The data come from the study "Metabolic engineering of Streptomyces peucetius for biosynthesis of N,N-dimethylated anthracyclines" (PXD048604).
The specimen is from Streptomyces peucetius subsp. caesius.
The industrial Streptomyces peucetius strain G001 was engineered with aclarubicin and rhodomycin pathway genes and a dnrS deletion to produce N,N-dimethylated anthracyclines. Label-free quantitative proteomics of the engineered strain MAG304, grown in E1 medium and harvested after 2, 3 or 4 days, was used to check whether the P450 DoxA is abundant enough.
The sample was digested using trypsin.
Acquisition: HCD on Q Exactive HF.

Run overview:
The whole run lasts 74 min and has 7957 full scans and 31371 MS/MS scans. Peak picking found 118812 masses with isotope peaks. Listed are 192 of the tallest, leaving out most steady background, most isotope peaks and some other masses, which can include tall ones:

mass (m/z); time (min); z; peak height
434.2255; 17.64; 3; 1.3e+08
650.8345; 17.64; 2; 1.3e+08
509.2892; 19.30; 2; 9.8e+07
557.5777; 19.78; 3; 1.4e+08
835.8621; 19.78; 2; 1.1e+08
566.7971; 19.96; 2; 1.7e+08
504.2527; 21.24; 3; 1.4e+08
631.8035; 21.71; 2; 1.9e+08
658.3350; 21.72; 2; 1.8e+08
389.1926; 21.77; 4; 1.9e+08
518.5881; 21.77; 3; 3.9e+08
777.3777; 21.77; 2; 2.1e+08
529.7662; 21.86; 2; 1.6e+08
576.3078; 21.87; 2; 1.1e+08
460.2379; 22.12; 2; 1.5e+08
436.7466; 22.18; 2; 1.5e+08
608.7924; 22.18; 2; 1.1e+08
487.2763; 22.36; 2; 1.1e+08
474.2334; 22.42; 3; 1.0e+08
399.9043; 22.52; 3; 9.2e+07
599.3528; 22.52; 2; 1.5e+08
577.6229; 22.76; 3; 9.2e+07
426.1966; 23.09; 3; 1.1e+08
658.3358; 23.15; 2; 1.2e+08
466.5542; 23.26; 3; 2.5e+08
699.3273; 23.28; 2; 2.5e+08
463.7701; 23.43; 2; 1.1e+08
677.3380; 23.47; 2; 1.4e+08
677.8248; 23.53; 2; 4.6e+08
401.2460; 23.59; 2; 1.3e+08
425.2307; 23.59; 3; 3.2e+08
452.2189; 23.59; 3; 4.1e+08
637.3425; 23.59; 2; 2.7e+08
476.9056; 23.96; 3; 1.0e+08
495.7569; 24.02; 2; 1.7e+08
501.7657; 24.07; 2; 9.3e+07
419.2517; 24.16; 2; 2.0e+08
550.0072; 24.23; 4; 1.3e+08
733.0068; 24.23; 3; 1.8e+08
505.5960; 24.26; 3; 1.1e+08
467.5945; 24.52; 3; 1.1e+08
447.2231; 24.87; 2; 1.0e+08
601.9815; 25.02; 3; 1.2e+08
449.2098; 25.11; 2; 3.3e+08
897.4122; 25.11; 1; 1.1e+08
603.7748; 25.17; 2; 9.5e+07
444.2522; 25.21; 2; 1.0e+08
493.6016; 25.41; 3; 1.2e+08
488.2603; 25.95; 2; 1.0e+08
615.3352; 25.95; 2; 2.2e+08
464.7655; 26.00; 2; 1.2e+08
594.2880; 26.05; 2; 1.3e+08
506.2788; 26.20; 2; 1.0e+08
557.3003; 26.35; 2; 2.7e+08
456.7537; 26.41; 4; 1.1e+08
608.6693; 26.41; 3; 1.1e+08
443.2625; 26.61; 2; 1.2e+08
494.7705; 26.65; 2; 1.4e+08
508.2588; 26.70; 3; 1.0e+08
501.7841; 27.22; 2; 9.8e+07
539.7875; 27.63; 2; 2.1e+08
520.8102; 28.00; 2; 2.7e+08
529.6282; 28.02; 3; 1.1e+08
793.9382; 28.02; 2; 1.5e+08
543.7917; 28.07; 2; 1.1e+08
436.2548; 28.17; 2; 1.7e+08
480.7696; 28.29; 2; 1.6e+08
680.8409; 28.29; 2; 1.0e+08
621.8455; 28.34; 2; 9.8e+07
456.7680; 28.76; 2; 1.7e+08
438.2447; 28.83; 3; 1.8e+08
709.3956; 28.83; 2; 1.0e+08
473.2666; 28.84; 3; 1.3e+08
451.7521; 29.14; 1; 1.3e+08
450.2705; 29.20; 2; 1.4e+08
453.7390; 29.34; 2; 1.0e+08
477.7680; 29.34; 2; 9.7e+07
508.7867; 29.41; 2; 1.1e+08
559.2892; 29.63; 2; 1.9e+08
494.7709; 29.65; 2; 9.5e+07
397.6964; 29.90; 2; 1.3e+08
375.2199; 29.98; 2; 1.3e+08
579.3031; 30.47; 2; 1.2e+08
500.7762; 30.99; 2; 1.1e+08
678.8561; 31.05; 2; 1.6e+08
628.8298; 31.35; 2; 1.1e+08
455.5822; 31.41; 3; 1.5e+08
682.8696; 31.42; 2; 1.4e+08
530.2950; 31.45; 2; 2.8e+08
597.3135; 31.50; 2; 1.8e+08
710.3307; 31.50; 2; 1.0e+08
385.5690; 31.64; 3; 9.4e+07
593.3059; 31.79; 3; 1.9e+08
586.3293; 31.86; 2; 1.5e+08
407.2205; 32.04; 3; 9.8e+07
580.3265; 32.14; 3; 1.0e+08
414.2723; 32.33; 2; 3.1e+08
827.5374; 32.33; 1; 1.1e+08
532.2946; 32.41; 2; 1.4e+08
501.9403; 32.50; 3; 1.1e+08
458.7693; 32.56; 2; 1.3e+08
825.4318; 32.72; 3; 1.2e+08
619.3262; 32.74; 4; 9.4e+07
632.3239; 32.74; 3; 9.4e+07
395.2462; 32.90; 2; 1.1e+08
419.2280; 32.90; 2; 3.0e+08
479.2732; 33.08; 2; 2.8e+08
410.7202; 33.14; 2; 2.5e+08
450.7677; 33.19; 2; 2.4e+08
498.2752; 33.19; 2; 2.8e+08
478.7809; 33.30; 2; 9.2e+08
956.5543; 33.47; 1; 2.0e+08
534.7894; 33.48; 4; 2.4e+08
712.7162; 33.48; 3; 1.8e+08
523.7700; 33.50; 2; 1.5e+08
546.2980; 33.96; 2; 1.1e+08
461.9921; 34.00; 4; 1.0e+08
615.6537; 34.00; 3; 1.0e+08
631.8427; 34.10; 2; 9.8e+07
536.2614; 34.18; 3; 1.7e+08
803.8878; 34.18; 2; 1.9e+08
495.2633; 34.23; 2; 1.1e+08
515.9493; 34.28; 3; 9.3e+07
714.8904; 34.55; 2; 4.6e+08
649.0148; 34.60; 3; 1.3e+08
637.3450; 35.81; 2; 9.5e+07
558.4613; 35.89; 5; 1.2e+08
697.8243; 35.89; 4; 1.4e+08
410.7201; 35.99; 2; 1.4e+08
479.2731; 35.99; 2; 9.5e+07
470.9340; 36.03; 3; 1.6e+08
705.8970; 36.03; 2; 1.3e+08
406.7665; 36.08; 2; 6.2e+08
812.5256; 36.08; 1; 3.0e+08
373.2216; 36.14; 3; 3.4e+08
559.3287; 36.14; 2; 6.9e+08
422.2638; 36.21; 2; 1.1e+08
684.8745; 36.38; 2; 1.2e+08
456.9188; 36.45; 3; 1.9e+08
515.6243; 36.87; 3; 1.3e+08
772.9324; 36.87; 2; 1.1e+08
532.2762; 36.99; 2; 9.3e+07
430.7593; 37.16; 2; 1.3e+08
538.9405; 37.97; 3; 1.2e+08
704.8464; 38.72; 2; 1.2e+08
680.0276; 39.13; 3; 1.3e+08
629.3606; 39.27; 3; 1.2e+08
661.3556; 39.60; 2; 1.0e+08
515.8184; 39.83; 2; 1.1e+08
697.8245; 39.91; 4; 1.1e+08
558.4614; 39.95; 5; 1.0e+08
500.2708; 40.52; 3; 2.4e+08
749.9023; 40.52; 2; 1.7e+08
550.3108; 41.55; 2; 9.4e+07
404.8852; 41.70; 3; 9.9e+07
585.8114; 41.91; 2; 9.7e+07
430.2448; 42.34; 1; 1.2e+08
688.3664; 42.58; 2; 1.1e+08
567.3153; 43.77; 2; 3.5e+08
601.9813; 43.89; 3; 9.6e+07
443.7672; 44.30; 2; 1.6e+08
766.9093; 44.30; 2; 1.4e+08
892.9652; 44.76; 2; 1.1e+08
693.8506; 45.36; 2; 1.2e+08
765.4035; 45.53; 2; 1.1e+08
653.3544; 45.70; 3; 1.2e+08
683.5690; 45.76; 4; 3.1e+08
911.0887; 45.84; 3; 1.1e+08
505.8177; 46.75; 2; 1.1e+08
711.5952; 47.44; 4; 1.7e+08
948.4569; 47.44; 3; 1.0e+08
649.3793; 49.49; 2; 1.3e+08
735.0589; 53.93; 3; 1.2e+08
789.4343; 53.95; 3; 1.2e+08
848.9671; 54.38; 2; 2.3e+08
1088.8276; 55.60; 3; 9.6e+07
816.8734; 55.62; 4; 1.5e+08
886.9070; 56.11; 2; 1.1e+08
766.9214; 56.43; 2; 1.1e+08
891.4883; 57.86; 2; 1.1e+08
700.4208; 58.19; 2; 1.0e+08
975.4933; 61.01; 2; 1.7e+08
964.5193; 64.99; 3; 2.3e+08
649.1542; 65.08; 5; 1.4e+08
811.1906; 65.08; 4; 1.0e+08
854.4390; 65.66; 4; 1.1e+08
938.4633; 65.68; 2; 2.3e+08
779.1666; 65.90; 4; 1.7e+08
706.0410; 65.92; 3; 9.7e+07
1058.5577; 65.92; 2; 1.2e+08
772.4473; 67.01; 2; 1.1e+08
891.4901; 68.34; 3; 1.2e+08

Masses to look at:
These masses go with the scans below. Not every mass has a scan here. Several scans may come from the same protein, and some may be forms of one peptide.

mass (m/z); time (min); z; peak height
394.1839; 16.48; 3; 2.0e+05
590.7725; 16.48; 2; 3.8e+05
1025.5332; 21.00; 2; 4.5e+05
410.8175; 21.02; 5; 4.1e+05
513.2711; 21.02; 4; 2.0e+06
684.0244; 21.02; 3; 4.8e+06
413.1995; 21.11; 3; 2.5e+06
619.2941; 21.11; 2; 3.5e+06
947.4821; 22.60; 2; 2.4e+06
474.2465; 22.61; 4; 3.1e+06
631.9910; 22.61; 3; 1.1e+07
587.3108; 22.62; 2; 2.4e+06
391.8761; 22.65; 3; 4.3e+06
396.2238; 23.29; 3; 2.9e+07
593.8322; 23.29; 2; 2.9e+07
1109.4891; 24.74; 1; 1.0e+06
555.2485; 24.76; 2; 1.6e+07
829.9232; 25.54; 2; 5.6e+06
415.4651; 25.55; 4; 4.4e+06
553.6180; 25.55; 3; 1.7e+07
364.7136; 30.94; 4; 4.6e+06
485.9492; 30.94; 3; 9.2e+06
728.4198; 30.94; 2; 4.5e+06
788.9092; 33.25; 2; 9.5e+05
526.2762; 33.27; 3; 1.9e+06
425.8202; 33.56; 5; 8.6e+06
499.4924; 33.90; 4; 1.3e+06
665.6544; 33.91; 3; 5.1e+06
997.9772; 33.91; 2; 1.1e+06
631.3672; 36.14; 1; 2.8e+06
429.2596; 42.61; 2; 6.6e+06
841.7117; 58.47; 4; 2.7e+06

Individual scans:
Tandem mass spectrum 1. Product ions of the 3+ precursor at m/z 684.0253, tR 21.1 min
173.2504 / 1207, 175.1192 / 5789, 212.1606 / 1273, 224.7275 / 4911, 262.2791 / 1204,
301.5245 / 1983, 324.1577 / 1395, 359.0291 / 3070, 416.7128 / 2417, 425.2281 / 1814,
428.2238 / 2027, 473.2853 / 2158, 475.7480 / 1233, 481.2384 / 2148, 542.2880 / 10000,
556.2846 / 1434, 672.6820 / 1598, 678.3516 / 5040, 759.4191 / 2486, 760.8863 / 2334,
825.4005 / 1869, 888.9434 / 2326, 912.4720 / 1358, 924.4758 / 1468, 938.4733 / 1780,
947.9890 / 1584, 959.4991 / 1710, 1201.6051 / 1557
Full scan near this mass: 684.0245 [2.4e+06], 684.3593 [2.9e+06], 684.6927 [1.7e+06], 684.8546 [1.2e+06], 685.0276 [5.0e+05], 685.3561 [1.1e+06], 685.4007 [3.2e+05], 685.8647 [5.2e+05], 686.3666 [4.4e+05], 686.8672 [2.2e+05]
First choice: RAAEQHRELAESAAQQVR
Match probability: 90%
Explained peaks:
175.1192	y1
416.7128	b7-NH3++
425.2281	b7++
428.2238	b4
481.2384	b8-NH3++
556.2846	b5
678.3516	precursor-NH3+++
759.4191	y7
760.8863	b14++
888.9434	b16++
938.4733	b17++
959.4991	y9
1201.6051	y11

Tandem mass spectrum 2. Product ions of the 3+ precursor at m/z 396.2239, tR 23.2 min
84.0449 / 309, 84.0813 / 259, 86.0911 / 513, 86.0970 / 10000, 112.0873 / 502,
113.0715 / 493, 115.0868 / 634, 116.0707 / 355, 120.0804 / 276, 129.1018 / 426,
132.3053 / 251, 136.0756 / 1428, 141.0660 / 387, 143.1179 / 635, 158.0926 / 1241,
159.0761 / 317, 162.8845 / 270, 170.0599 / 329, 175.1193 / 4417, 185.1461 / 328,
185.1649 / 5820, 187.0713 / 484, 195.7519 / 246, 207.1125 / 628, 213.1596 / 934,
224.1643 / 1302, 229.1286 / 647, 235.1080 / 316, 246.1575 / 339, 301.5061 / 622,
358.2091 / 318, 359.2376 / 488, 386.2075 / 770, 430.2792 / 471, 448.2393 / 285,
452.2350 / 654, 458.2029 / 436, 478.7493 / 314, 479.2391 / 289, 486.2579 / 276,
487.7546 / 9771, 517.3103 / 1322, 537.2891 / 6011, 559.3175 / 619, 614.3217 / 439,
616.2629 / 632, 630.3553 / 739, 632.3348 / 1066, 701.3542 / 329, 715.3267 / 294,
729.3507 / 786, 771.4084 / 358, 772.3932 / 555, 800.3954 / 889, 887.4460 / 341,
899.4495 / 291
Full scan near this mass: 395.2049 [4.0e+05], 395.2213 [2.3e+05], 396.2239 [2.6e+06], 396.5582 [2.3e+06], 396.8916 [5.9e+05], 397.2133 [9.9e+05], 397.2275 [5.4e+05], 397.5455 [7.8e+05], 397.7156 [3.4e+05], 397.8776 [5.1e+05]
First choice: LVADRDSALAR
Match probability: 99%
Explained peaks:
86.0970	immonium L/I
112.0873	immonium R-NH3
141.0660	internal-SA-H2O
158.0926	y1-NH3
159.0761	internal-SA
175.1193	y1
185.1649	a2
187.0713	internal-AD
213.1596	b2
229.1286	y2-NH3
246.1575	y2
359.2376	y3
386.2075	y7-NH3++
430.2792	y4
452.2350	y8++
458.2029	internal-ADRD
478.7493	y9-H2O++
479.2391	y9-NH3++
487.7546	y9++
517.3103	y5
537.2891	y10++
614.3217	y6-H2O
632.3348	y6
771.4084	y7-NH3

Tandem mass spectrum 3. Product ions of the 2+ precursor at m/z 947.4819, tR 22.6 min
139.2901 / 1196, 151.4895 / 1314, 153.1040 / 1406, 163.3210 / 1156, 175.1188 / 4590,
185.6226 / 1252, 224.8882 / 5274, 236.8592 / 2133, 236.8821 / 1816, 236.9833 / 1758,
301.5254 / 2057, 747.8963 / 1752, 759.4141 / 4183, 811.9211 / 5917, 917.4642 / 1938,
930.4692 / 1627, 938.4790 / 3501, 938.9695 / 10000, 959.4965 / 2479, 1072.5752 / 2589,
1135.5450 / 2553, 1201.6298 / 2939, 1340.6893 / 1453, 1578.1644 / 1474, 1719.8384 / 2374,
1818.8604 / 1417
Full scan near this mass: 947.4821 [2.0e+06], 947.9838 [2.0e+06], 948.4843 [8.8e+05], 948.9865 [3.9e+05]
Compared with scan 1, this peptide measures about 156.10 Da lighter. The peaks in common include scan 1's y1, y7, y9 and y11.
First choice: AAEQHRELAESAAQQVR
Match probability: 90%
Explained peaks:
175.1188	y1
747.8963	y13++
759.4141	y7
811.9211	y14++
917.4642	b8-H2O
938.4790	precursor-H2O++
938.9695	precursor-NH3++
959.4965	y9
1072.5752	y10
1135.5450	b10
1201.6298	y11
1340.6893	y12-NH3
1719.8384	b16

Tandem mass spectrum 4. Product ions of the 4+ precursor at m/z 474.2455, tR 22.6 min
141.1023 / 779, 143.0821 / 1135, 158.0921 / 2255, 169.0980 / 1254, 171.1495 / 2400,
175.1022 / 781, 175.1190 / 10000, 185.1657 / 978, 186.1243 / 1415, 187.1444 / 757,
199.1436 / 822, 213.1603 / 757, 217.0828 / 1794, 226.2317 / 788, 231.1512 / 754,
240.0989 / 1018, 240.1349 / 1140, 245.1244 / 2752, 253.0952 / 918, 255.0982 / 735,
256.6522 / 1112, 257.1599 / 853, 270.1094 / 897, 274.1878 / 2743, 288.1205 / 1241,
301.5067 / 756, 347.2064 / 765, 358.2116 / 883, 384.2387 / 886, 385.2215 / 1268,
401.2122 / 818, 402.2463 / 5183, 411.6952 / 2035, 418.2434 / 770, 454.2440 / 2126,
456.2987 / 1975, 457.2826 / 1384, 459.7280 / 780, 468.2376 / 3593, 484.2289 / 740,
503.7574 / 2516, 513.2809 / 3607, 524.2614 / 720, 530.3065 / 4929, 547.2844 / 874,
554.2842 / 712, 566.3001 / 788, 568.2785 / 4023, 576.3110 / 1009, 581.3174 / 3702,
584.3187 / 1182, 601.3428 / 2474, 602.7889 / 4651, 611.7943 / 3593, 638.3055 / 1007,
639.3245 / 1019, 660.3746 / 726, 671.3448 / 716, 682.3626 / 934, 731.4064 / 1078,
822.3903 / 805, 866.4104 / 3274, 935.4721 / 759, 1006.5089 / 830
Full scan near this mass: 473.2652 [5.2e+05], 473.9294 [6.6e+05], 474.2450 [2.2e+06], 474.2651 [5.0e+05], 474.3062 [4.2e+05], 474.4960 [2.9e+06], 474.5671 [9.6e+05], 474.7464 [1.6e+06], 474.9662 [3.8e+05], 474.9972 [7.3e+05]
First choice: AAEQHRELAESAAQQVR
Match probability: 99%
Explained peaks:
143.0821	b2
158.0921	y1-NH3
175.1190	y1
217.0828	internal-ES
257.1599	y2-NH3
270.1094	internal-AES-H2O
274.1878	y2
288.1205	internal-AES
384.2387	y3-H2O
385.2215	y3-NH3
402.2463	y3
411.6952	b7++
459.7280	b8-NH3++
468.2376	b8++
503.7574	b9++
513.2809	y4-NH3
530.3065	y4
568.2785	b10++
584.3187	y5-NH3
601.3428	y5
602.7889	b11-H2O++
611.7943	b11++
638.3055	b12-H2O++
822.3903	b7
935.4721	b8
1006.5089	b9

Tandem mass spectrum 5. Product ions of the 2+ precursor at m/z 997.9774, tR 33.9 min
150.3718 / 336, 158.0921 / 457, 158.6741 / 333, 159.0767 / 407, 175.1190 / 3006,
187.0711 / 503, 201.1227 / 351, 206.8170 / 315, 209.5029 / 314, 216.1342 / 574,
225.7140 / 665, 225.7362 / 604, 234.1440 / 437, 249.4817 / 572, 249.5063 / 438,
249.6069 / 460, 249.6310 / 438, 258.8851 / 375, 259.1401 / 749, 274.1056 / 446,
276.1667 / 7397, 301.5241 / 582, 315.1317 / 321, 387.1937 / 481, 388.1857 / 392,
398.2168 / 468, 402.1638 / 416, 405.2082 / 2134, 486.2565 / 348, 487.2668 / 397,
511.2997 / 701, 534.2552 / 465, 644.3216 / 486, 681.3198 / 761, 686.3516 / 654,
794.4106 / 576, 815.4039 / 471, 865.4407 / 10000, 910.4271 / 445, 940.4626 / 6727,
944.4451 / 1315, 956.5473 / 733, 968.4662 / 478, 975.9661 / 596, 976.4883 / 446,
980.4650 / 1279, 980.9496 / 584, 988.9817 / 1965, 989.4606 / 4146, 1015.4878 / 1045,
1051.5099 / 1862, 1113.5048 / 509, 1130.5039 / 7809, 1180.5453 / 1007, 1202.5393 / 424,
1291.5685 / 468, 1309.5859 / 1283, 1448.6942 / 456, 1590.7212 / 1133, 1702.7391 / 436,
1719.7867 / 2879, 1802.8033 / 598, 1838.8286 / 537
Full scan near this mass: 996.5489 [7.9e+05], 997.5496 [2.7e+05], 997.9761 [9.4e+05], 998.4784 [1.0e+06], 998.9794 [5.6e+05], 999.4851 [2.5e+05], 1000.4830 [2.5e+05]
First choice: DAQSKREEADALFEETR
Match probability: 99%
Explained peaks:
158.0921	y1-NH3
159.0767	a2
175.1190	y1
187.0711	b2
216.1342	internal-SK
259.1401	y2-NH3
276.1667	y2
315.1317	b3
387.1937	y3-H2O
388.1857	y3-NH3
402.1638	b4
405.2082	y3
534.2552	y4
681.3198	y5
686.3516	b6
794.4106	y6
815.4039	b7
865.4407	y7
940.4626	y16++
944.4451	b8
980.4650	y8
988.9817	precursor-H2O++
989.4606	precursor-NH3++
1015.4878	b9
1051.5099	y9
1130.5039	b10
1180.5453	y10
1291.5685	y11-H2O
1309.5859	y11
1590.7212	b14
1702.7391	b15-NH3
1719.7867	b15
1802.8033	b16-H2O

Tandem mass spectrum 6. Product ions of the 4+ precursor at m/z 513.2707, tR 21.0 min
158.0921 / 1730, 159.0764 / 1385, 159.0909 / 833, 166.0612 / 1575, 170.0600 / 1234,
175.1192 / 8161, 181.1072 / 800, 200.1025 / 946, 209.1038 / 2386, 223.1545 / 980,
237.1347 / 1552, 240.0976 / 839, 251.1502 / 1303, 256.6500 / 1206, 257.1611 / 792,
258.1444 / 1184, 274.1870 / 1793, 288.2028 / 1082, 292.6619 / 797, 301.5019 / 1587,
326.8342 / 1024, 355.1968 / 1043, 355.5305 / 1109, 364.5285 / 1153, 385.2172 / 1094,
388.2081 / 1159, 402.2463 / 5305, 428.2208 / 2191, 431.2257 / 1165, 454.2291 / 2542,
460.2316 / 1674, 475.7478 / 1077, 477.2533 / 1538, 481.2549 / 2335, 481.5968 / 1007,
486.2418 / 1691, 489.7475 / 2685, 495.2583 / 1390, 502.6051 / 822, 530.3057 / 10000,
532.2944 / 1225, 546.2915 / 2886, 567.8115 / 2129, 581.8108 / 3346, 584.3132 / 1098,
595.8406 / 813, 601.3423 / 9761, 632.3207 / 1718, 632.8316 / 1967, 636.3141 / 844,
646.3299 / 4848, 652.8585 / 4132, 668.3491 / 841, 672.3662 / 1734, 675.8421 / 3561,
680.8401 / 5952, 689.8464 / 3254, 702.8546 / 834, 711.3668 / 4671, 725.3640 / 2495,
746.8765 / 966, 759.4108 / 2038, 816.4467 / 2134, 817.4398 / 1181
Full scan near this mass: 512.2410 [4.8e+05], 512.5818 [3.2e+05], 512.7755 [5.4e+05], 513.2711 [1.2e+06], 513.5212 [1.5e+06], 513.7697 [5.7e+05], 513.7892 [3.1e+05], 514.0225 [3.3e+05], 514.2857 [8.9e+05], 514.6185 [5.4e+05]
Relative to scan 4, this peptide measures about 156.10 Da heavier. The peaks in common include that scan's y1, y2, y3, y4 and y5. Moved by the same mass, divided by the ion's charge: scan 4's b7++ to 489.7475 (b8++ here), b8++ to 546.2915 (b9++ here), b9++ to 581.8108 (b10++ here), b10++ to 646.3299 (b11++ here), b11++ to 689.8464 (b12++ here).
First choice: RAAEQHRELAESAAQQVR
Match probability: 99%
Explained peaks:
158.0921	y1-NH3
159.0764	internal-SA
175.1192	y1
200.1025	internal-AQ
257.1611	y2-NH3
274.1870	y2
292.6619	y5-NH3++
326.8342	b8+++
364.5285	b9+++
385.2172	y3-NH3
388.2081	b10+++
402.2463	y3
431.2257	b11+++
460.2316	b12+++
489.7475	b8++
530.3057	y4
546.2915	b9++
581.8108	b10++
584.3132	y5-NH3
601.3423	y5
646.3299	b11++
680.8401	b12-H2O++
689.8464	b12++
725.3640	b13++
759.4108	y7

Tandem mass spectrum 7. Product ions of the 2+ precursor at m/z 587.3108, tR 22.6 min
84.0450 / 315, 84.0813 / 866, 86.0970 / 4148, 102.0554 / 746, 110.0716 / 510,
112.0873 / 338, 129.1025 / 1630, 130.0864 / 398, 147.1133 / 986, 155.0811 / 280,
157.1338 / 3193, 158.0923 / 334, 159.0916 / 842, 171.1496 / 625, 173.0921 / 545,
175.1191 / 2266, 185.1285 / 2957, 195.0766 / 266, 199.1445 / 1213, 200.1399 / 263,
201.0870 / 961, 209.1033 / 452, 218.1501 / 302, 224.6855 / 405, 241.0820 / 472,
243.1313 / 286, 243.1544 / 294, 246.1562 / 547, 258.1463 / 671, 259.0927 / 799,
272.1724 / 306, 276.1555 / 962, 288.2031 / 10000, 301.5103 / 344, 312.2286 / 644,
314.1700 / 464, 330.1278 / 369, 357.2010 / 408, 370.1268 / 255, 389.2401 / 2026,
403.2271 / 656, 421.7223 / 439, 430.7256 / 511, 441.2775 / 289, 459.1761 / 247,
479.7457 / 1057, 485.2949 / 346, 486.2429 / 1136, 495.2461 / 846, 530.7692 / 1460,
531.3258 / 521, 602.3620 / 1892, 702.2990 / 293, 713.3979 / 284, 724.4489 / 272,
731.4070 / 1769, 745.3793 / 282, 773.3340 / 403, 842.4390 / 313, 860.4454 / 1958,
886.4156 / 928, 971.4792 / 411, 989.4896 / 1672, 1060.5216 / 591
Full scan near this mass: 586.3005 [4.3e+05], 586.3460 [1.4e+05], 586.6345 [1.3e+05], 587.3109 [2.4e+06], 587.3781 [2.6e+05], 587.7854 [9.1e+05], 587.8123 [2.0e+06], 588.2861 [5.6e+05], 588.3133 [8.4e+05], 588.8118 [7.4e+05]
First choice: LAEEEAKDLR
Match probability: 99%
Explained peaks:
84.0450	immonium E-H2O
84.0813	immonium K-NH3
86.0970	immonium L/I
102.0554	immonium E
112.0873	immonium R-NH3
157.1338	a2
158.0923	y1-NH3
173.0921	internal-AE-CO
175.1191	y1
185.1285	b2
200.1399	internal-AK
201.0870	internal-AE
241.0820	internal-EE-H2O
259.0927	internal-EE
288.2031	y2
314.1700	b3
330.1278	internal-AEE
357.2010	y6-H2O++
403.2271	y3
421.7223	y7-H2O++
430.7256	y7++
486.2429	y8-H2O++
495.2461	y8++
530.7692	y9++
531.3258	y4
602.3620	y5
713.3979	y6-H2O
731.4070	y6
842.4390	y7-H2O
860.4454	y7
886.4156	b8
971.4792	y8-H2O
989.4896	y8
1060.5216	y9

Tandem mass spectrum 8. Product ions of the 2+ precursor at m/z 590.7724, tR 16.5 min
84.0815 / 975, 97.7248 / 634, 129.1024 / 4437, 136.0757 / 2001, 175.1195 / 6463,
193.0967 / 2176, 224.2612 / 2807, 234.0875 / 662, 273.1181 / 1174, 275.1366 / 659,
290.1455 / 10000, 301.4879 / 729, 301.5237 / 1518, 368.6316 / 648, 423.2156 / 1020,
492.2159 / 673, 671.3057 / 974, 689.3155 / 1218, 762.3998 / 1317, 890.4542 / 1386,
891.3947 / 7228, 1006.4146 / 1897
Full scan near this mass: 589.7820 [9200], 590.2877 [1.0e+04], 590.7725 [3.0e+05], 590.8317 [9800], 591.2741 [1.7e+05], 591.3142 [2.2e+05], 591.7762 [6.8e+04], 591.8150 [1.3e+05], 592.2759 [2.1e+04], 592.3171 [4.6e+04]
First choice: GYDRGQVDDR
Match probability: 90%
Explained peaks:
136.0757	immonium Y
175.1195	y1
193.0967	a2
273.1181	y2-NH3
290.1455	y2
423.2156	y7++
492.2159	b4
671.3057	y6-H2O
689.3155	y6
891.3947	b8
1006.4146	b9

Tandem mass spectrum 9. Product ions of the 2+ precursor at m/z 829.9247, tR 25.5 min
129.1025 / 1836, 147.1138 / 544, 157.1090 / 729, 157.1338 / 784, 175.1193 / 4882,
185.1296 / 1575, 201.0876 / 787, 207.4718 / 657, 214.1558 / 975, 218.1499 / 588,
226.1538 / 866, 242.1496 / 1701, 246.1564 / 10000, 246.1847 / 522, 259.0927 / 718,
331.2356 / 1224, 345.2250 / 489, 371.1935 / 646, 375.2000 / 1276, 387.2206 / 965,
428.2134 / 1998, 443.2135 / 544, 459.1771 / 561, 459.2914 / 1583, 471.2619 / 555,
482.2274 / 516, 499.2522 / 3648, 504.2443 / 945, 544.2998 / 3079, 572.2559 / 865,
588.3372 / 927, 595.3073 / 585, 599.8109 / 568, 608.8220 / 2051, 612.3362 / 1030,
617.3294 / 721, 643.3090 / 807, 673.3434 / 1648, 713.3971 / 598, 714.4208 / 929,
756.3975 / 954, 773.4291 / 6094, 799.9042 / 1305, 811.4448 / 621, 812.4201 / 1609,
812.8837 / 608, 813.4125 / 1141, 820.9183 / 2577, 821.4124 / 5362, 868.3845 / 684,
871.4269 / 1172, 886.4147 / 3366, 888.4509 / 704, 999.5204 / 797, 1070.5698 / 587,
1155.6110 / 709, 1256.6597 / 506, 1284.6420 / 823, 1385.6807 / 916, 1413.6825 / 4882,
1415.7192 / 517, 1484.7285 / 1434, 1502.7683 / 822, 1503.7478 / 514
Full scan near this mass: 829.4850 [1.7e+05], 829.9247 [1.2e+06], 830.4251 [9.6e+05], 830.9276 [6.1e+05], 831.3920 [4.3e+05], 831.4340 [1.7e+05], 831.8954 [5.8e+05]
Relative to scan 7, this peptide measures about 485.23 Da heavier. Shared peaks include scan 7's b2, b8 and y1. Shifted by that mass, divided by the ion's charge: scan 7's y2 to 773.4291 (y6 here), y3 to 888.4509 (y7 here), y7++ to 673.3434 (y11++ here).
First choice: LAEEEAKDLREEAR
Match probability: 99%
Explained peaks:
157.1090	y1-H2O
157.1338	a2
175.1193	y1
185.1296	b2
201.0876	internal-AE
246.1564	y2
259.0927	internal-EE
375.2000	y3
443.2135	b4
459.1771	internal-AEEE
504.2443	y4
544.2998	y9++
572.2559	b5
599.8109	y10-H2O++
608.8220	y10++
643.3090	y5-NH3
673.3434	y11++
756.3975	y6-NH3
773.4291	y6
820.9183	precursor-H2O++
821.4124	precursor-NH3++
871.4269	y7-NH3
886.4147	b8
888.4509	y7
999.5204	y8-NH3
1070.5698	y9-NH3
1155.6110	b10
1256.6597	a11
1284.6420	b11
1413.6825	b12
1484.7285	b13

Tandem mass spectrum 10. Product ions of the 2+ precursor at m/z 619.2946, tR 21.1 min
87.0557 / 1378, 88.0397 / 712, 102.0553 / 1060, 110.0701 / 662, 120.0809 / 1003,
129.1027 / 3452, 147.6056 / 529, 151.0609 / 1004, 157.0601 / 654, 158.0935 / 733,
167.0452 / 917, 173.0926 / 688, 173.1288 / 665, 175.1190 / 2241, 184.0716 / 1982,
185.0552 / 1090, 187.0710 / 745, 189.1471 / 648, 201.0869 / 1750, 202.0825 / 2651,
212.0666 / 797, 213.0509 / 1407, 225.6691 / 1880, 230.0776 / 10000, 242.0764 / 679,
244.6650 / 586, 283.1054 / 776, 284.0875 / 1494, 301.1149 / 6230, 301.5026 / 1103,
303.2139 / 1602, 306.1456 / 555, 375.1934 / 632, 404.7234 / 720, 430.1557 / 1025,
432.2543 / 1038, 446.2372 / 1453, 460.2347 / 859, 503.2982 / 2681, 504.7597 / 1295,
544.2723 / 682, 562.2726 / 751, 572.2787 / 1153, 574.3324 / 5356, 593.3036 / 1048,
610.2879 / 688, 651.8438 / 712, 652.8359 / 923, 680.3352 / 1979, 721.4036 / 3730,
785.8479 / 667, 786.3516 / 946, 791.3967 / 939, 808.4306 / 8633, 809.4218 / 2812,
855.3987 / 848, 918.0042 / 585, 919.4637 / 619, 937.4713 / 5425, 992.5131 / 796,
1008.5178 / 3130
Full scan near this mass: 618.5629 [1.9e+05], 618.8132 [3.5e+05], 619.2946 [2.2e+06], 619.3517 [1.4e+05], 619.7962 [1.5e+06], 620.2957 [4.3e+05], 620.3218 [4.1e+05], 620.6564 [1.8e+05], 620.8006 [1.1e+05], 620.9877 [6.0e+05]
First choice: NDAESFAAERK
Match probability: 99%
Explained peaks:
87.0557	a1
88.0397	immonium D
102.0553	immonium E
120.0809	immonium F
129.1027	y1-H2O
173.0926	internal-AE-CO
187.0710	internal-DA
201.0869	internal-AE
202.0825	a2
212.0666	b2-H2O
213.0509	b2-NH3
230.0776	b2
283.1054	b3-H2O
284.0875	b3-NH3
301.1149	b3
303.2139	y2
306.1456	internal-SFA
404.7234	y7++
430.1557	b4
432.2543	y3
460.2347	y8-H2O++
503.2982	y4
504.7597	y9++
562.2726	y10++
574.3324	y5
610.2879	precursor-H2O++
721.4036	y6
791.3967	y7-NH3
808.4306	y7
919.4637	y8-H2O
937.4713	y8
1008.5178	y9

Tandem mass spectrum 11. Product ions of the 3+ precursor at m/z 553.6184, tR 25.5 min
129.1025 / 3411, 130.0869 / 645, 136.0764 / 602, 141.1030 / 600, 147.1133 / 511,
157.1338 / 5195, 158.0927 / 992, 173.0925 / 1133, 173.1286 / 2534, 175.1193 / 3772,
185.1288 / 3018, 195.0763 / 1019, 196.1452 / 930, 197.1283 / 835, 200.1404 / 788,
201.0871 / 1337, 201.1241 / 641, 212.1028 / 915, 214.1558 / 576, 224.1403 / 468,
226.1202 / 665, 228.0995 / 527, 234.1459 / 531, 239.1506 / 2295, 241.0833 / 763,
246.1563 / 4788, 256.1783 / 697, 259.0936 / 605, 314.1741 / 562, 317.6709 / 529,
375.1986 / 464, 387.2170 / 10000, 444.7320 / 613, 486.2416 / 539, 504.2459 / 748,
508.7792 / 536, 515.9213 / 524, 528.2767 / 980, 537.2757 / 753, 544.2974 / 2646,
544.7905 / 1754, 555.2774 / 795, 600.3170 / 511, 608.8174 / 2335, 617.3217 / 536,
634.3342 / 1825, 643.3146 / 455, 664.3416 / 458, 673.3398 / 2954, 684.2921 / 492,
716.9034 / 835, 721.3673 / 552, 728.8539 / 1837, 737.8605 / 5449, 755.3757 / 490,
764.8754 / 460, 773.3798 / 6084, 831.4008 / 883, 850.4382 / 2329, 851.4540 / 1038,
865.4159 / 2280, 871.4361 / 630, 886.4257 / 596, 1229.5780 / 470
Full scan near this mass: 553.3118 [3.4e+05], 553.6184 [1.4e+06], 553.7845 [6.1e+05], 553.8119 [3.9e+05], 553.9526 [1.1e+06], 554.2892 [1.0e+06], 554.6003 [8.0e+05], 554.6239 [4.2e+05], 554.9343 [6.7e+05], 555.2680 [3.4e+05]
Same neutral mass as scan 9, at another charge and at about the same time. Shared peaks include that scan's b8, y1, y2, y3, y4, y9++, y10++ and y11++.
First choice: LAEEEAKDLREEAR
Match probability: 99%
Explained peaks:
157.1338	a2
158.0927	y1-NH3
173.0925	internal-AE-CO
175.1193	y1
185.1288	b2
200.1404	internal-AK
201.0871	internal-AE
241.0833	internal-EE-H2O
246.1563	y2
259.0936	internal-EE
314.1741	b3
375.1986	y3
387.2170	y6++
444.7320	y7++
504.2459	y4
508.7792	y8++
515.9213	y13+++
528.2767	internal-LREE
544.2974	y9++
608.8174	y10++
643.3146	y5-NH3
664.3416	y11-H2O++
673.3398	y11++
728.8539	y12-H2O++
737.8605	y12++
773.3798	y13++
871.4361	y7-NH3
886.4257	b8

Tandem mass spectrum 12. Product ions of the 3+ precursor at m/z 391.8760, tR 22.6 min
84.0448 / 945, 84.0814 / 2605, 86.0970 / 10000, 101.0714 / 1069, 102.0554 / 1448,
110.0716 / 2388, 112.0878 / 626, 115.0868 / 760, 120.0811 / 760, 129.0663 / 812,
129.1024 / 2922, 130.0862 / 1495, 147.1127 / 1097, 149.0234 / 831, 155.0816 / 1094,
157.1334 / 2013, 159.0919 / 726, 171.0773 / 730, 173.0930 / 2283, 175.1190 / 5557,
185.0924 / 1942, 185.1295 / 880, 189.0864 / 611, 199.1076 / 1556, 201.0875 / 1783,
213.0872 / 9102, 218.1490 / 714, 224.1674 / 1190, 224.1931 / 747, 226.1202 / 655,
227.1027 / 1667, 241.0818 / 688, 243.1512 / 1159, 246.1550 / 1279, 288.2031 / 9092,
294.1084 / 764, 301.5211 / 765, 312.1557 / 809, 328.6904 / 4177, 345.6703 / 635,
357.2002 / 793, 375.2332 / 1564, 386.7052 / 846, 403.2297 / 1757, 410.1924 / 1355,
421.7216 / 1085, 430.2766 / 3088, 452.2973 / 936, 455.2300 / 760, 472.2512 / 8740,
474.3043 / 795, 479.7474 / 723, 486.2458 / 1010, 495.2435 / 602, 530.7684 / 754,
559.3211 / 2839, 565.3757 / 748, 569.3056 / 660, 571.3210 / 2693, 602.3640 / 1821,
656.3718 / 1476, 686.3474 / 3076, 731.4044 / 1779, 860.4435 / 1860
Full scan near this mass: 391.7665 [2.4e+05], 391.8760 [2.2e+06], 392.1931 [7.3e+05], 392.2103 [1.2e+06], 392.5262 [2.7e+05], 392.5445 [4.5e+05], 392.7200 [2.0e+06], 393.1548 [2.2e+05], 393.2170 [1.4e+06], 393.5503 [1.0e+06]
Same neutral mass as scan 7, in a different charge state and at about the same time. Shared peaks include scan 7's y1, y2, y3, y5, y6, y7, y8++ and y9++.
First choice: LAEEEAKDLR
Match probability: 99%
Explained peaks:
84.0448	immonium E-H2O
84.0814	immonium K-NH3
86.0970	immonium L/I
102.0554	immonium E
112.0878	immonium R-NH3
157.1334	a2
175.1190	y1
185.1295	b2
288.2031	y2
357.2002	y6-H2O++
403.2297	y3
421.7216	y7-H2O++
486.2458	y8-H2O++
495.2435	y8++
530.7684	y9++
602.3640	y5
731.4044	y6
860.4435	y7

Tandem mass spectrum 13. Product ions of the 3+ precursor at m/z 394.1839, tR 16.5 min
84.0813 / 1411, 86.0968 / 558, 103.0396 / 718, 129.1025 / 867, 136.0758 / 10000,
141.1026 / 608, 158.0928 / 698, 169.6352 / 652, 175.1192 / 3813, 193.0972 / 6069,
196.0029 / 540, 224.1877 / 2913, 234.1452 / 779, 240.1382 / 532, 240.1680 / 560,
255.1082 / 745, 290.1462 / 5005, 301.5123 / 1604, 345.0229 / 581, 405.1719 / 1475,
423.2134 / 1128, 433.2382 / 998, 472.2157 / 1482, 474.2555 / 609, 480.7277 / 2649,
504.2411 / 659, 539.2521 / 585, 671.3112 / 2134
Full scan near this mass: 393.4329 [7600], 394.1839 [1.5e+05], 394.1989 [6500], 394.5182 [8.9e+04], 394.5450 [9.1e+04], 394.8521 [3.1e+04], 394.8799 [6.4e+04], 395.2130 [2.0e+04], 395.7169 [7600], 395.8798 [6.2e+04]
The same neutral mass as scan 8, at another charge and at about the same time. Recurring here: scan 8's y1, y2 and y7++.
First choice: GYDRGQVDDR
Match probability: 99%
Explained peaks:
136.0758	immonium Y
158.0928	y1-NH3
175.1192	y1
193.0972	a2
290.1462	y2
405.1719	y3
423.2134	y7++
472.2157	y8-NH3++
480.7277	y8++
504.2411	y4
671.3112	y6-H2O

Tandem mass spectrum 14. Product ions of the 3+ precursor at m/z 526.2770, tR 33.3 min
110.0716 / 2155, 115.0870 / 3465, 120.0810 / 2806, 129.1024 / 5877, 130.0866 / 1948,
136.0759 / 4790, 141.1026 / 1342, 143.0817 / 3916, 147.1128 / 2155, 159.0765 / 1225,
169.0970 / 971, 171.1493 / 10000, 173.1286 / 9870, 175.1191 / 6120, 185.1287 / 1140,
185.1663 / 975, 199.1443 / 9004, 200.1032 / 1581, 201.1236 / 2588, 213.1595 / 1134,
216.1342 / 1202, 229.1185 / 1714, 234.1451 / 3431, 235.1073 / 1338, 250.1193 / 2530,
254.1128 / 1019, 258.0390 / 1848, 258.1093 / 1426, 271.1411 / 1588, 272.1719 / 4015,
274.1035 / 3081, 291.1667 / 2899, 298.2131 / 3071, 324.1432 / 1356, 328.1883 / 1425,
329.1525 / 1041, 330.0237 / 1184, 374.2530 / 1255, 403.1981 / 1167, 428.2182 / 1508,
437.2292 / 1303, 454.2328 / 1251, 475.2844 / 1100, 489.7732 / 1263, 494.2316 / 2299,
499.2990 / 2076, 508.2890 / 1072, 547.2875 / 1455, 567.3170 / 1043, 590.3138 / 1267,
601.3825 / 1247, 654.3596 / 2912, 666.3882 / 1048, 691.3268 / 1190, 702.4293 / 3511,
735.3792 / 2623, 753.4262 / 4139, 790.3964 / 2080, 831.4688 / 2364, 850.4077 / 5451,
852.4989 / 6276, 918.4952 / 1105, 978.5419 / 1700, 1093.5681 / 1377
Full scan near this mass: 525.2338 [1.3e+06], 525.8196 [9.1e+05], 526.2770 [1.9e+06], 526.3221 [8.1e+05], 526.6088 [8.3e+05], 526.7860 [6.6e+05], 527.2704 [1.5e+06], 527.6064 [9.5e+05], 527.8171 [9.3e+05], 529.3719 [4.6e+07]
First choice: AAQAAADFETNLAKR
Match probability: 99%
Explained peaks:
115.0870	a2
120.0810	immonium F
143.0817	b2
175.1191	y1
254.1128	b3-NH3
258.1093	internal-AAD
271.1411	b3
374.2530	y3
489.7732	y8++
547.2875	y9++
601.3825	y5
702.4293	y6
831.4688	y7
978.5419	y8
1093.5681	y9
Probable co-eluting peptide: VVVVEPGPVR, charge 2, m/z 525.82; its peaks: b2 199.1443, b3 298.2131, y6 654.3596, y7 753.4262, y8 852.4989

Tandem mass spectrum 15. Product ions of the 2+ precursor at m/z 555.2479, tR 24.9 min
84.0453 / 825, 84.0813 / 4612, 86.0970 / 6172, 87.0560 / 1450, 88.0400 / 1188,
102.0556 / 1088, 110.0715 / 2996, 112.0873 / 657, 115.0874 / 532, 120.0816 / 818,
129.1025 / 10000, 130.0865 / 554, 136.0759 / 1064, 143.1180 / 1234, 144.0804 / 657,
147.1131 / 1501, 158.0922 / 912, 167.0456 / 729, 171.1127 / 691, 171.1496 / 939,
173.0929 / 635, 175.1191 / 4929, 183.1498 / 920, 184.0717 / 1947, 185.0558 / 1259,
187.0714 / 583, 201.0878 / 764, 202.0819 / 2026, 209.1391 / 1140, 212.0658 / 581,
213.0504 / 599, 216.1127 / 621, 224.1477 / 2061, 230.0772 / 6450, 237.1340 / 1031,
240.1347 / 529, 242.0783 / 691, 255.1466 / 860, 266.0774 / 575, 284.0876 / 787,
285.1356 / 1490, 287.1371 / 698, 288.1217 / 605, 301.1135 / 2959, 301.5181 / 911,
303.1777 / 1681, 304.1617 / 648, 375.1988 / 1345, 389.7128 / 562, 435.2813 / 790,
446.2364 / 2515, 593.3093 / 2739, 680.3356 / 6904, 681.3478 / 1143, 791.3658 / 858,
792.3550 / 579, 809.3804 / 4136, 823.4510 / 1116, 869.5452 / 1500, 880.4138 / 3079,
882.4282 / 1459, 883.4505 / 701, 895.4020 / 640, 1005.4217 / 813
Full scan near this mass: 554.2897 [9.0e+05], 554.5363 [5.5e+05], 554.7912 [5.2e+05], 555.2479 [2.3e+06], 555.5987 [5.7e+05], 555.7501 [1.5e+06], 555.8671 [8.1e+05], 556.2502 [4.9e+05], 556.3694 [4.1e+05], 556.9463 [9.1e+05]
Against scan 10, this peptide measures about 128.09 Da lighter. The peaks in common include scan 10's b2 and b3. Moved by the same mass: scan 10's y2 to 175.1191 (y1 here), y3 to 304.1617 (y2 here), y4 to 375.1988 (y3 here), y5 to 446.2364 (y4 here), y6 to 593.3093 (y5 here).
First choice: NDAESFAAER
Match probability: 99%
Explained peaks:
84.0453	immonium E-H2O
87.0560	a1
88.0400	immonium D
102.0556	immonium E
112.0873	immonium R-NH3
120.0816	immonium F
158.0922	y1-NH3
173.0929	internal-AE-CO
175.1191	y1
187.0714	internal-DA
201.0878	internal-AE
202.0819	a2
212.0658	b2-H2O
213.0504	b2-NH3
230.0772	b2
284.0876	b3-NH3
287.1371	y2-NH3
288.1217	internal-AES
301.1135	b3
304.1617	y2
375.1988	y3
446.2364	y4
593.3093	y5
680.3356	y6
791.3658	y7-H2O
792.3550	y7-NH3
809.3804	y7
880.4138	y8

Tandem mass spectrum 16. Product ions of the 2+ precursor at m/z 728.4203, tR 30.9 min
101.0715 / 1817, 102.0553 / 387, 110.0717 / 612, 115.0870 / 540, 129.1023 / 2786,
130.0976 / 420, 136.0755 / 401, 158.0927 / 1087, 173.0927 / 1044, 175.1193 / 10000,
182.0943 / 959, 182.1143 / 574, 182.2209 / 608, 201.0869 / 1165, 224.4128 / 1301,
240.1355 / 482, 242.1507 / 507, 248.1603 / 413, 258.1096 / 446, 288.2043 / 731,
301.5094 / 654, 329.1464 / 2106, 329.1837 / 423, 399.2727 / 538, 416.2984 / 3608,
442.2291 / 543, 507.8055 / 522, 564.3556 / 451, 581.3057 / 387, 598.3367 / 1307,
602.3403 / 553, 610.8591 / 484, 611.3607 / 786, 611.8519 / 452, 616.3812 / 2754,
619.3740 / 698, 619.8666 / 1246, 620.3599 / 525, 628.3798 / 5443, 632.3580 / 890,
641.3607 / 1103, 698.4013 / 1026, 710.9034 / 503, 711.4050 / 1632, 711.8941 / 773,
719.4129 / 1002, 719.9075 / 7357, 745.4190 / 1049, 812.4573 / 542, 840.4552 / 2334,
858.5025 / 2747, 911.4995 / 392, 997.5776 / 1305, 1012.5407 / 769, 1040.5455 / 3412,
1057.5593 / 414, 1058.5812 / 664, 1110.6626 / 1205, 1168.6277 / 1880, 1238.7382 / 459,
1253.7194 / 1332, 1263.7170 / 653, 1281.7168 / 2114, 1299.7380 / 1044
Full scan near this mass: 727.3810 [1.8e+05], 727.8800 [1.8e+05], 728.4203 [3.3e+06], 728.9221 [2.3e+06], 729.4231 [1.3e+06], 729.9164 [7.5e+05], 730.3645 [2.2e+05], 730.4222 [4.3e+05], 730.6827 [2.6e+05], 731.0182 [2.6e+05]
First choice: AEQLRLEAEKLR
Match probability: 99%
Explained peaks:
101.0715	immonium Q
102.0553	immonium E
158.0927	y1-NH3
173.0927	a2
175.1193	y1
201.0869	b2
242.1507	internal-QL
258.1096	internal-EQ
288.2043	y2
329.1464	b3
329.1837	internal-AEK
399.2727	y3-NH3
416.2984	y3
442.2291	b4
507.8055	y8++
564.3556	y9++
581.3057	b5-NH3
598.3367	b5
616.3812	y5
619.3740	y10-H2O++
619.8666	y10-NH3++
628.3798	y10++
632.3580	b11-H2O++
641.3607	b11++
711.4050	b6
719.4129	precursor-H2O++
719.9075	precursor-NH3++
745.4190	y6
812.4573	a7
840.4552	b7
858.5025	y7
911.4995	b8
997.5776	y8-NH3
1012.5407	a9
1040.5455	b9
1110.6626	y9-NH3
1168.6277	b10
1238.7382	y10-NH3
1253.7194	a11
1263.7170	b11-H2O
1281.7168	b11

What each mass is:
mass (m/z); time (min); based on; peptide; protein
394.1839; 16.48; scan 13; GYDRGQVDDR; Cellulose-binding protein (A0ABY6IFF8)
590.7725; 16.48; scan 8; GYDRGQVDDR; Cellulose-binding protein (A0ABY6IFF8)
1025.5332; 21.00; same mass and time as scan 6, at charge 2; RAAEQHRELAESAAQQVR; Cellulose-binding protein (A0ABY6IFF8)
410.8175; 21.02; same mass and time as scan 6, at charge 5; RAAEQHRELAESAAQQVR; Cellulose-binding protein (A0ABY6IFF8)
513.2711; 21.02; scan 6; RAAEQHRELAESAAQQVR; Cellulose-binding protein (A0ABY6IFF8)
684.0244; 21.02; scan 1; RAAEQHRELAESAAQQVR; Cellulose-binding protein (A0ABY6IFF8)
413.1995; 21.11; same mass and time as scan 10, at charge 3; NDAESFAAERK; Cellulose-binding protein (A0ABY6IFF8)
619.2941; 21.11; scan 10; NDAESFAAERK; Cellulose-binding protein (A0ABY6IFF8)
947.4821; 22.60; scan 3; AAEQHRELAESAAQQVR; Cellulose-binding protein (A0ABY6IFF8)
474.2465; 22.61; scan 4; AAEQHRELAESAAQQVR; Cellulose-binding protein (A0ABY6IFF8)
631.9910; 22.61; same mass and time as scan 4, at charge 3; AAEQHRELAESAAQQVR; Cellulose-binding protein (A0ABY6IFF8)
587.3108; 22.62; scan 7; LAEEEAKDLR; Cellulose-binding protein (A0ABY6IFF8)
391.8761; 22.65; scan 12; LAEEEAKDLR; Cellulose-binding protein (A0ABY6IFF8)
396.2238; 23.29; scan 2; LVADRDSALAR; Cellulose-binding protein (A0ABY6IFF8)
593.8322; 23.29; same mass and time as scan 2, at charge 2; LVADRDSALAR; Cellulose-binding protein (A0ABY6IFF8)
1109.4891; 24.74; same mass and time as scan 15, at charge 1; NDAESFAAER; Cellulose-binding protein (A0ABY6IFF8)
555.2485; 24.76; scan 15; NDAESFAAER; Cellulose-binding protein (A0ABY6IFF8)
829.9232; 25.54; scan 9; LAEEEAKDLREEAR; Cellulose-binding protein (A0ABY6IFF8)
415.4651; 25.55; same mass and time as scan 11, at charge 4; LAEEEAKDLREEAR; Cellulose-binding protein (A0ABY6IFF8)
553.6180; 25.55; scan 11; LAEEEAKDLREEAR; Cellulose-binding protein (A0ABY6IFF8)
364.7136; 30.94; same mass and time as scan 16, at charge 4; AEQLRLEAEKLR; Cellulose-binding protein (A0ABY6IFF8)
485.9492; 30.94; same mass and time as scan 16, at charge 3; AEQLRLEAEKLR; Cellulose-binding protein (A0ABY6IFF8)
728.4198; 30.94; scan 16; AEQLRLEAEKLR; Cellulose-binding protein (A0ABY6IFF8)
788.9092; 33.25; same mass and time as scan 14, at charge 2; AAQAAADFETNLAKR; Cellulose-binding protein (A0ABY6IFF8)
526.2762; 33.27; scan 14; AAQAAADFETNLAKR; Cellulose-binding protein (A0ABY6IFF8)
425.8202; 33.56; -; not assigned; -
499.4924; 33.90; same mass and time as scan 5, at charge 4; DAQSKREEADALFEETR; Cellulose-binding protein (A0ABY6IFF8)
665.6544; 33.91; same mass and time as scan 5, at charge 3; DAQSKREEADALFEETR; Cellulose-binding protein (A0ABY6IFF8)
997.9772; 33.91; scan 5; DAQSKREEADALFEETR; Cellulose-binding protein (A0ABY6IFF8)
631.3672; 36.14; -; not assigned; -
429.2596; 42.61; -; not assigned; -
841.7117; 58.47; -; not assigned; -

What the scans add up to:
- Scans 1, 2, 3, 4, 5, 6, 7, 8, 9, 10, 11, 12, 13, 14, 15 and 16: 11 peptides of Cellulose-binding protein (OGH68_25175, A0ABY6IFF8). These scans cover residues 16-25, 29-39, 81-123, 151-167, 170-184 and 210-221 of its 312 residues.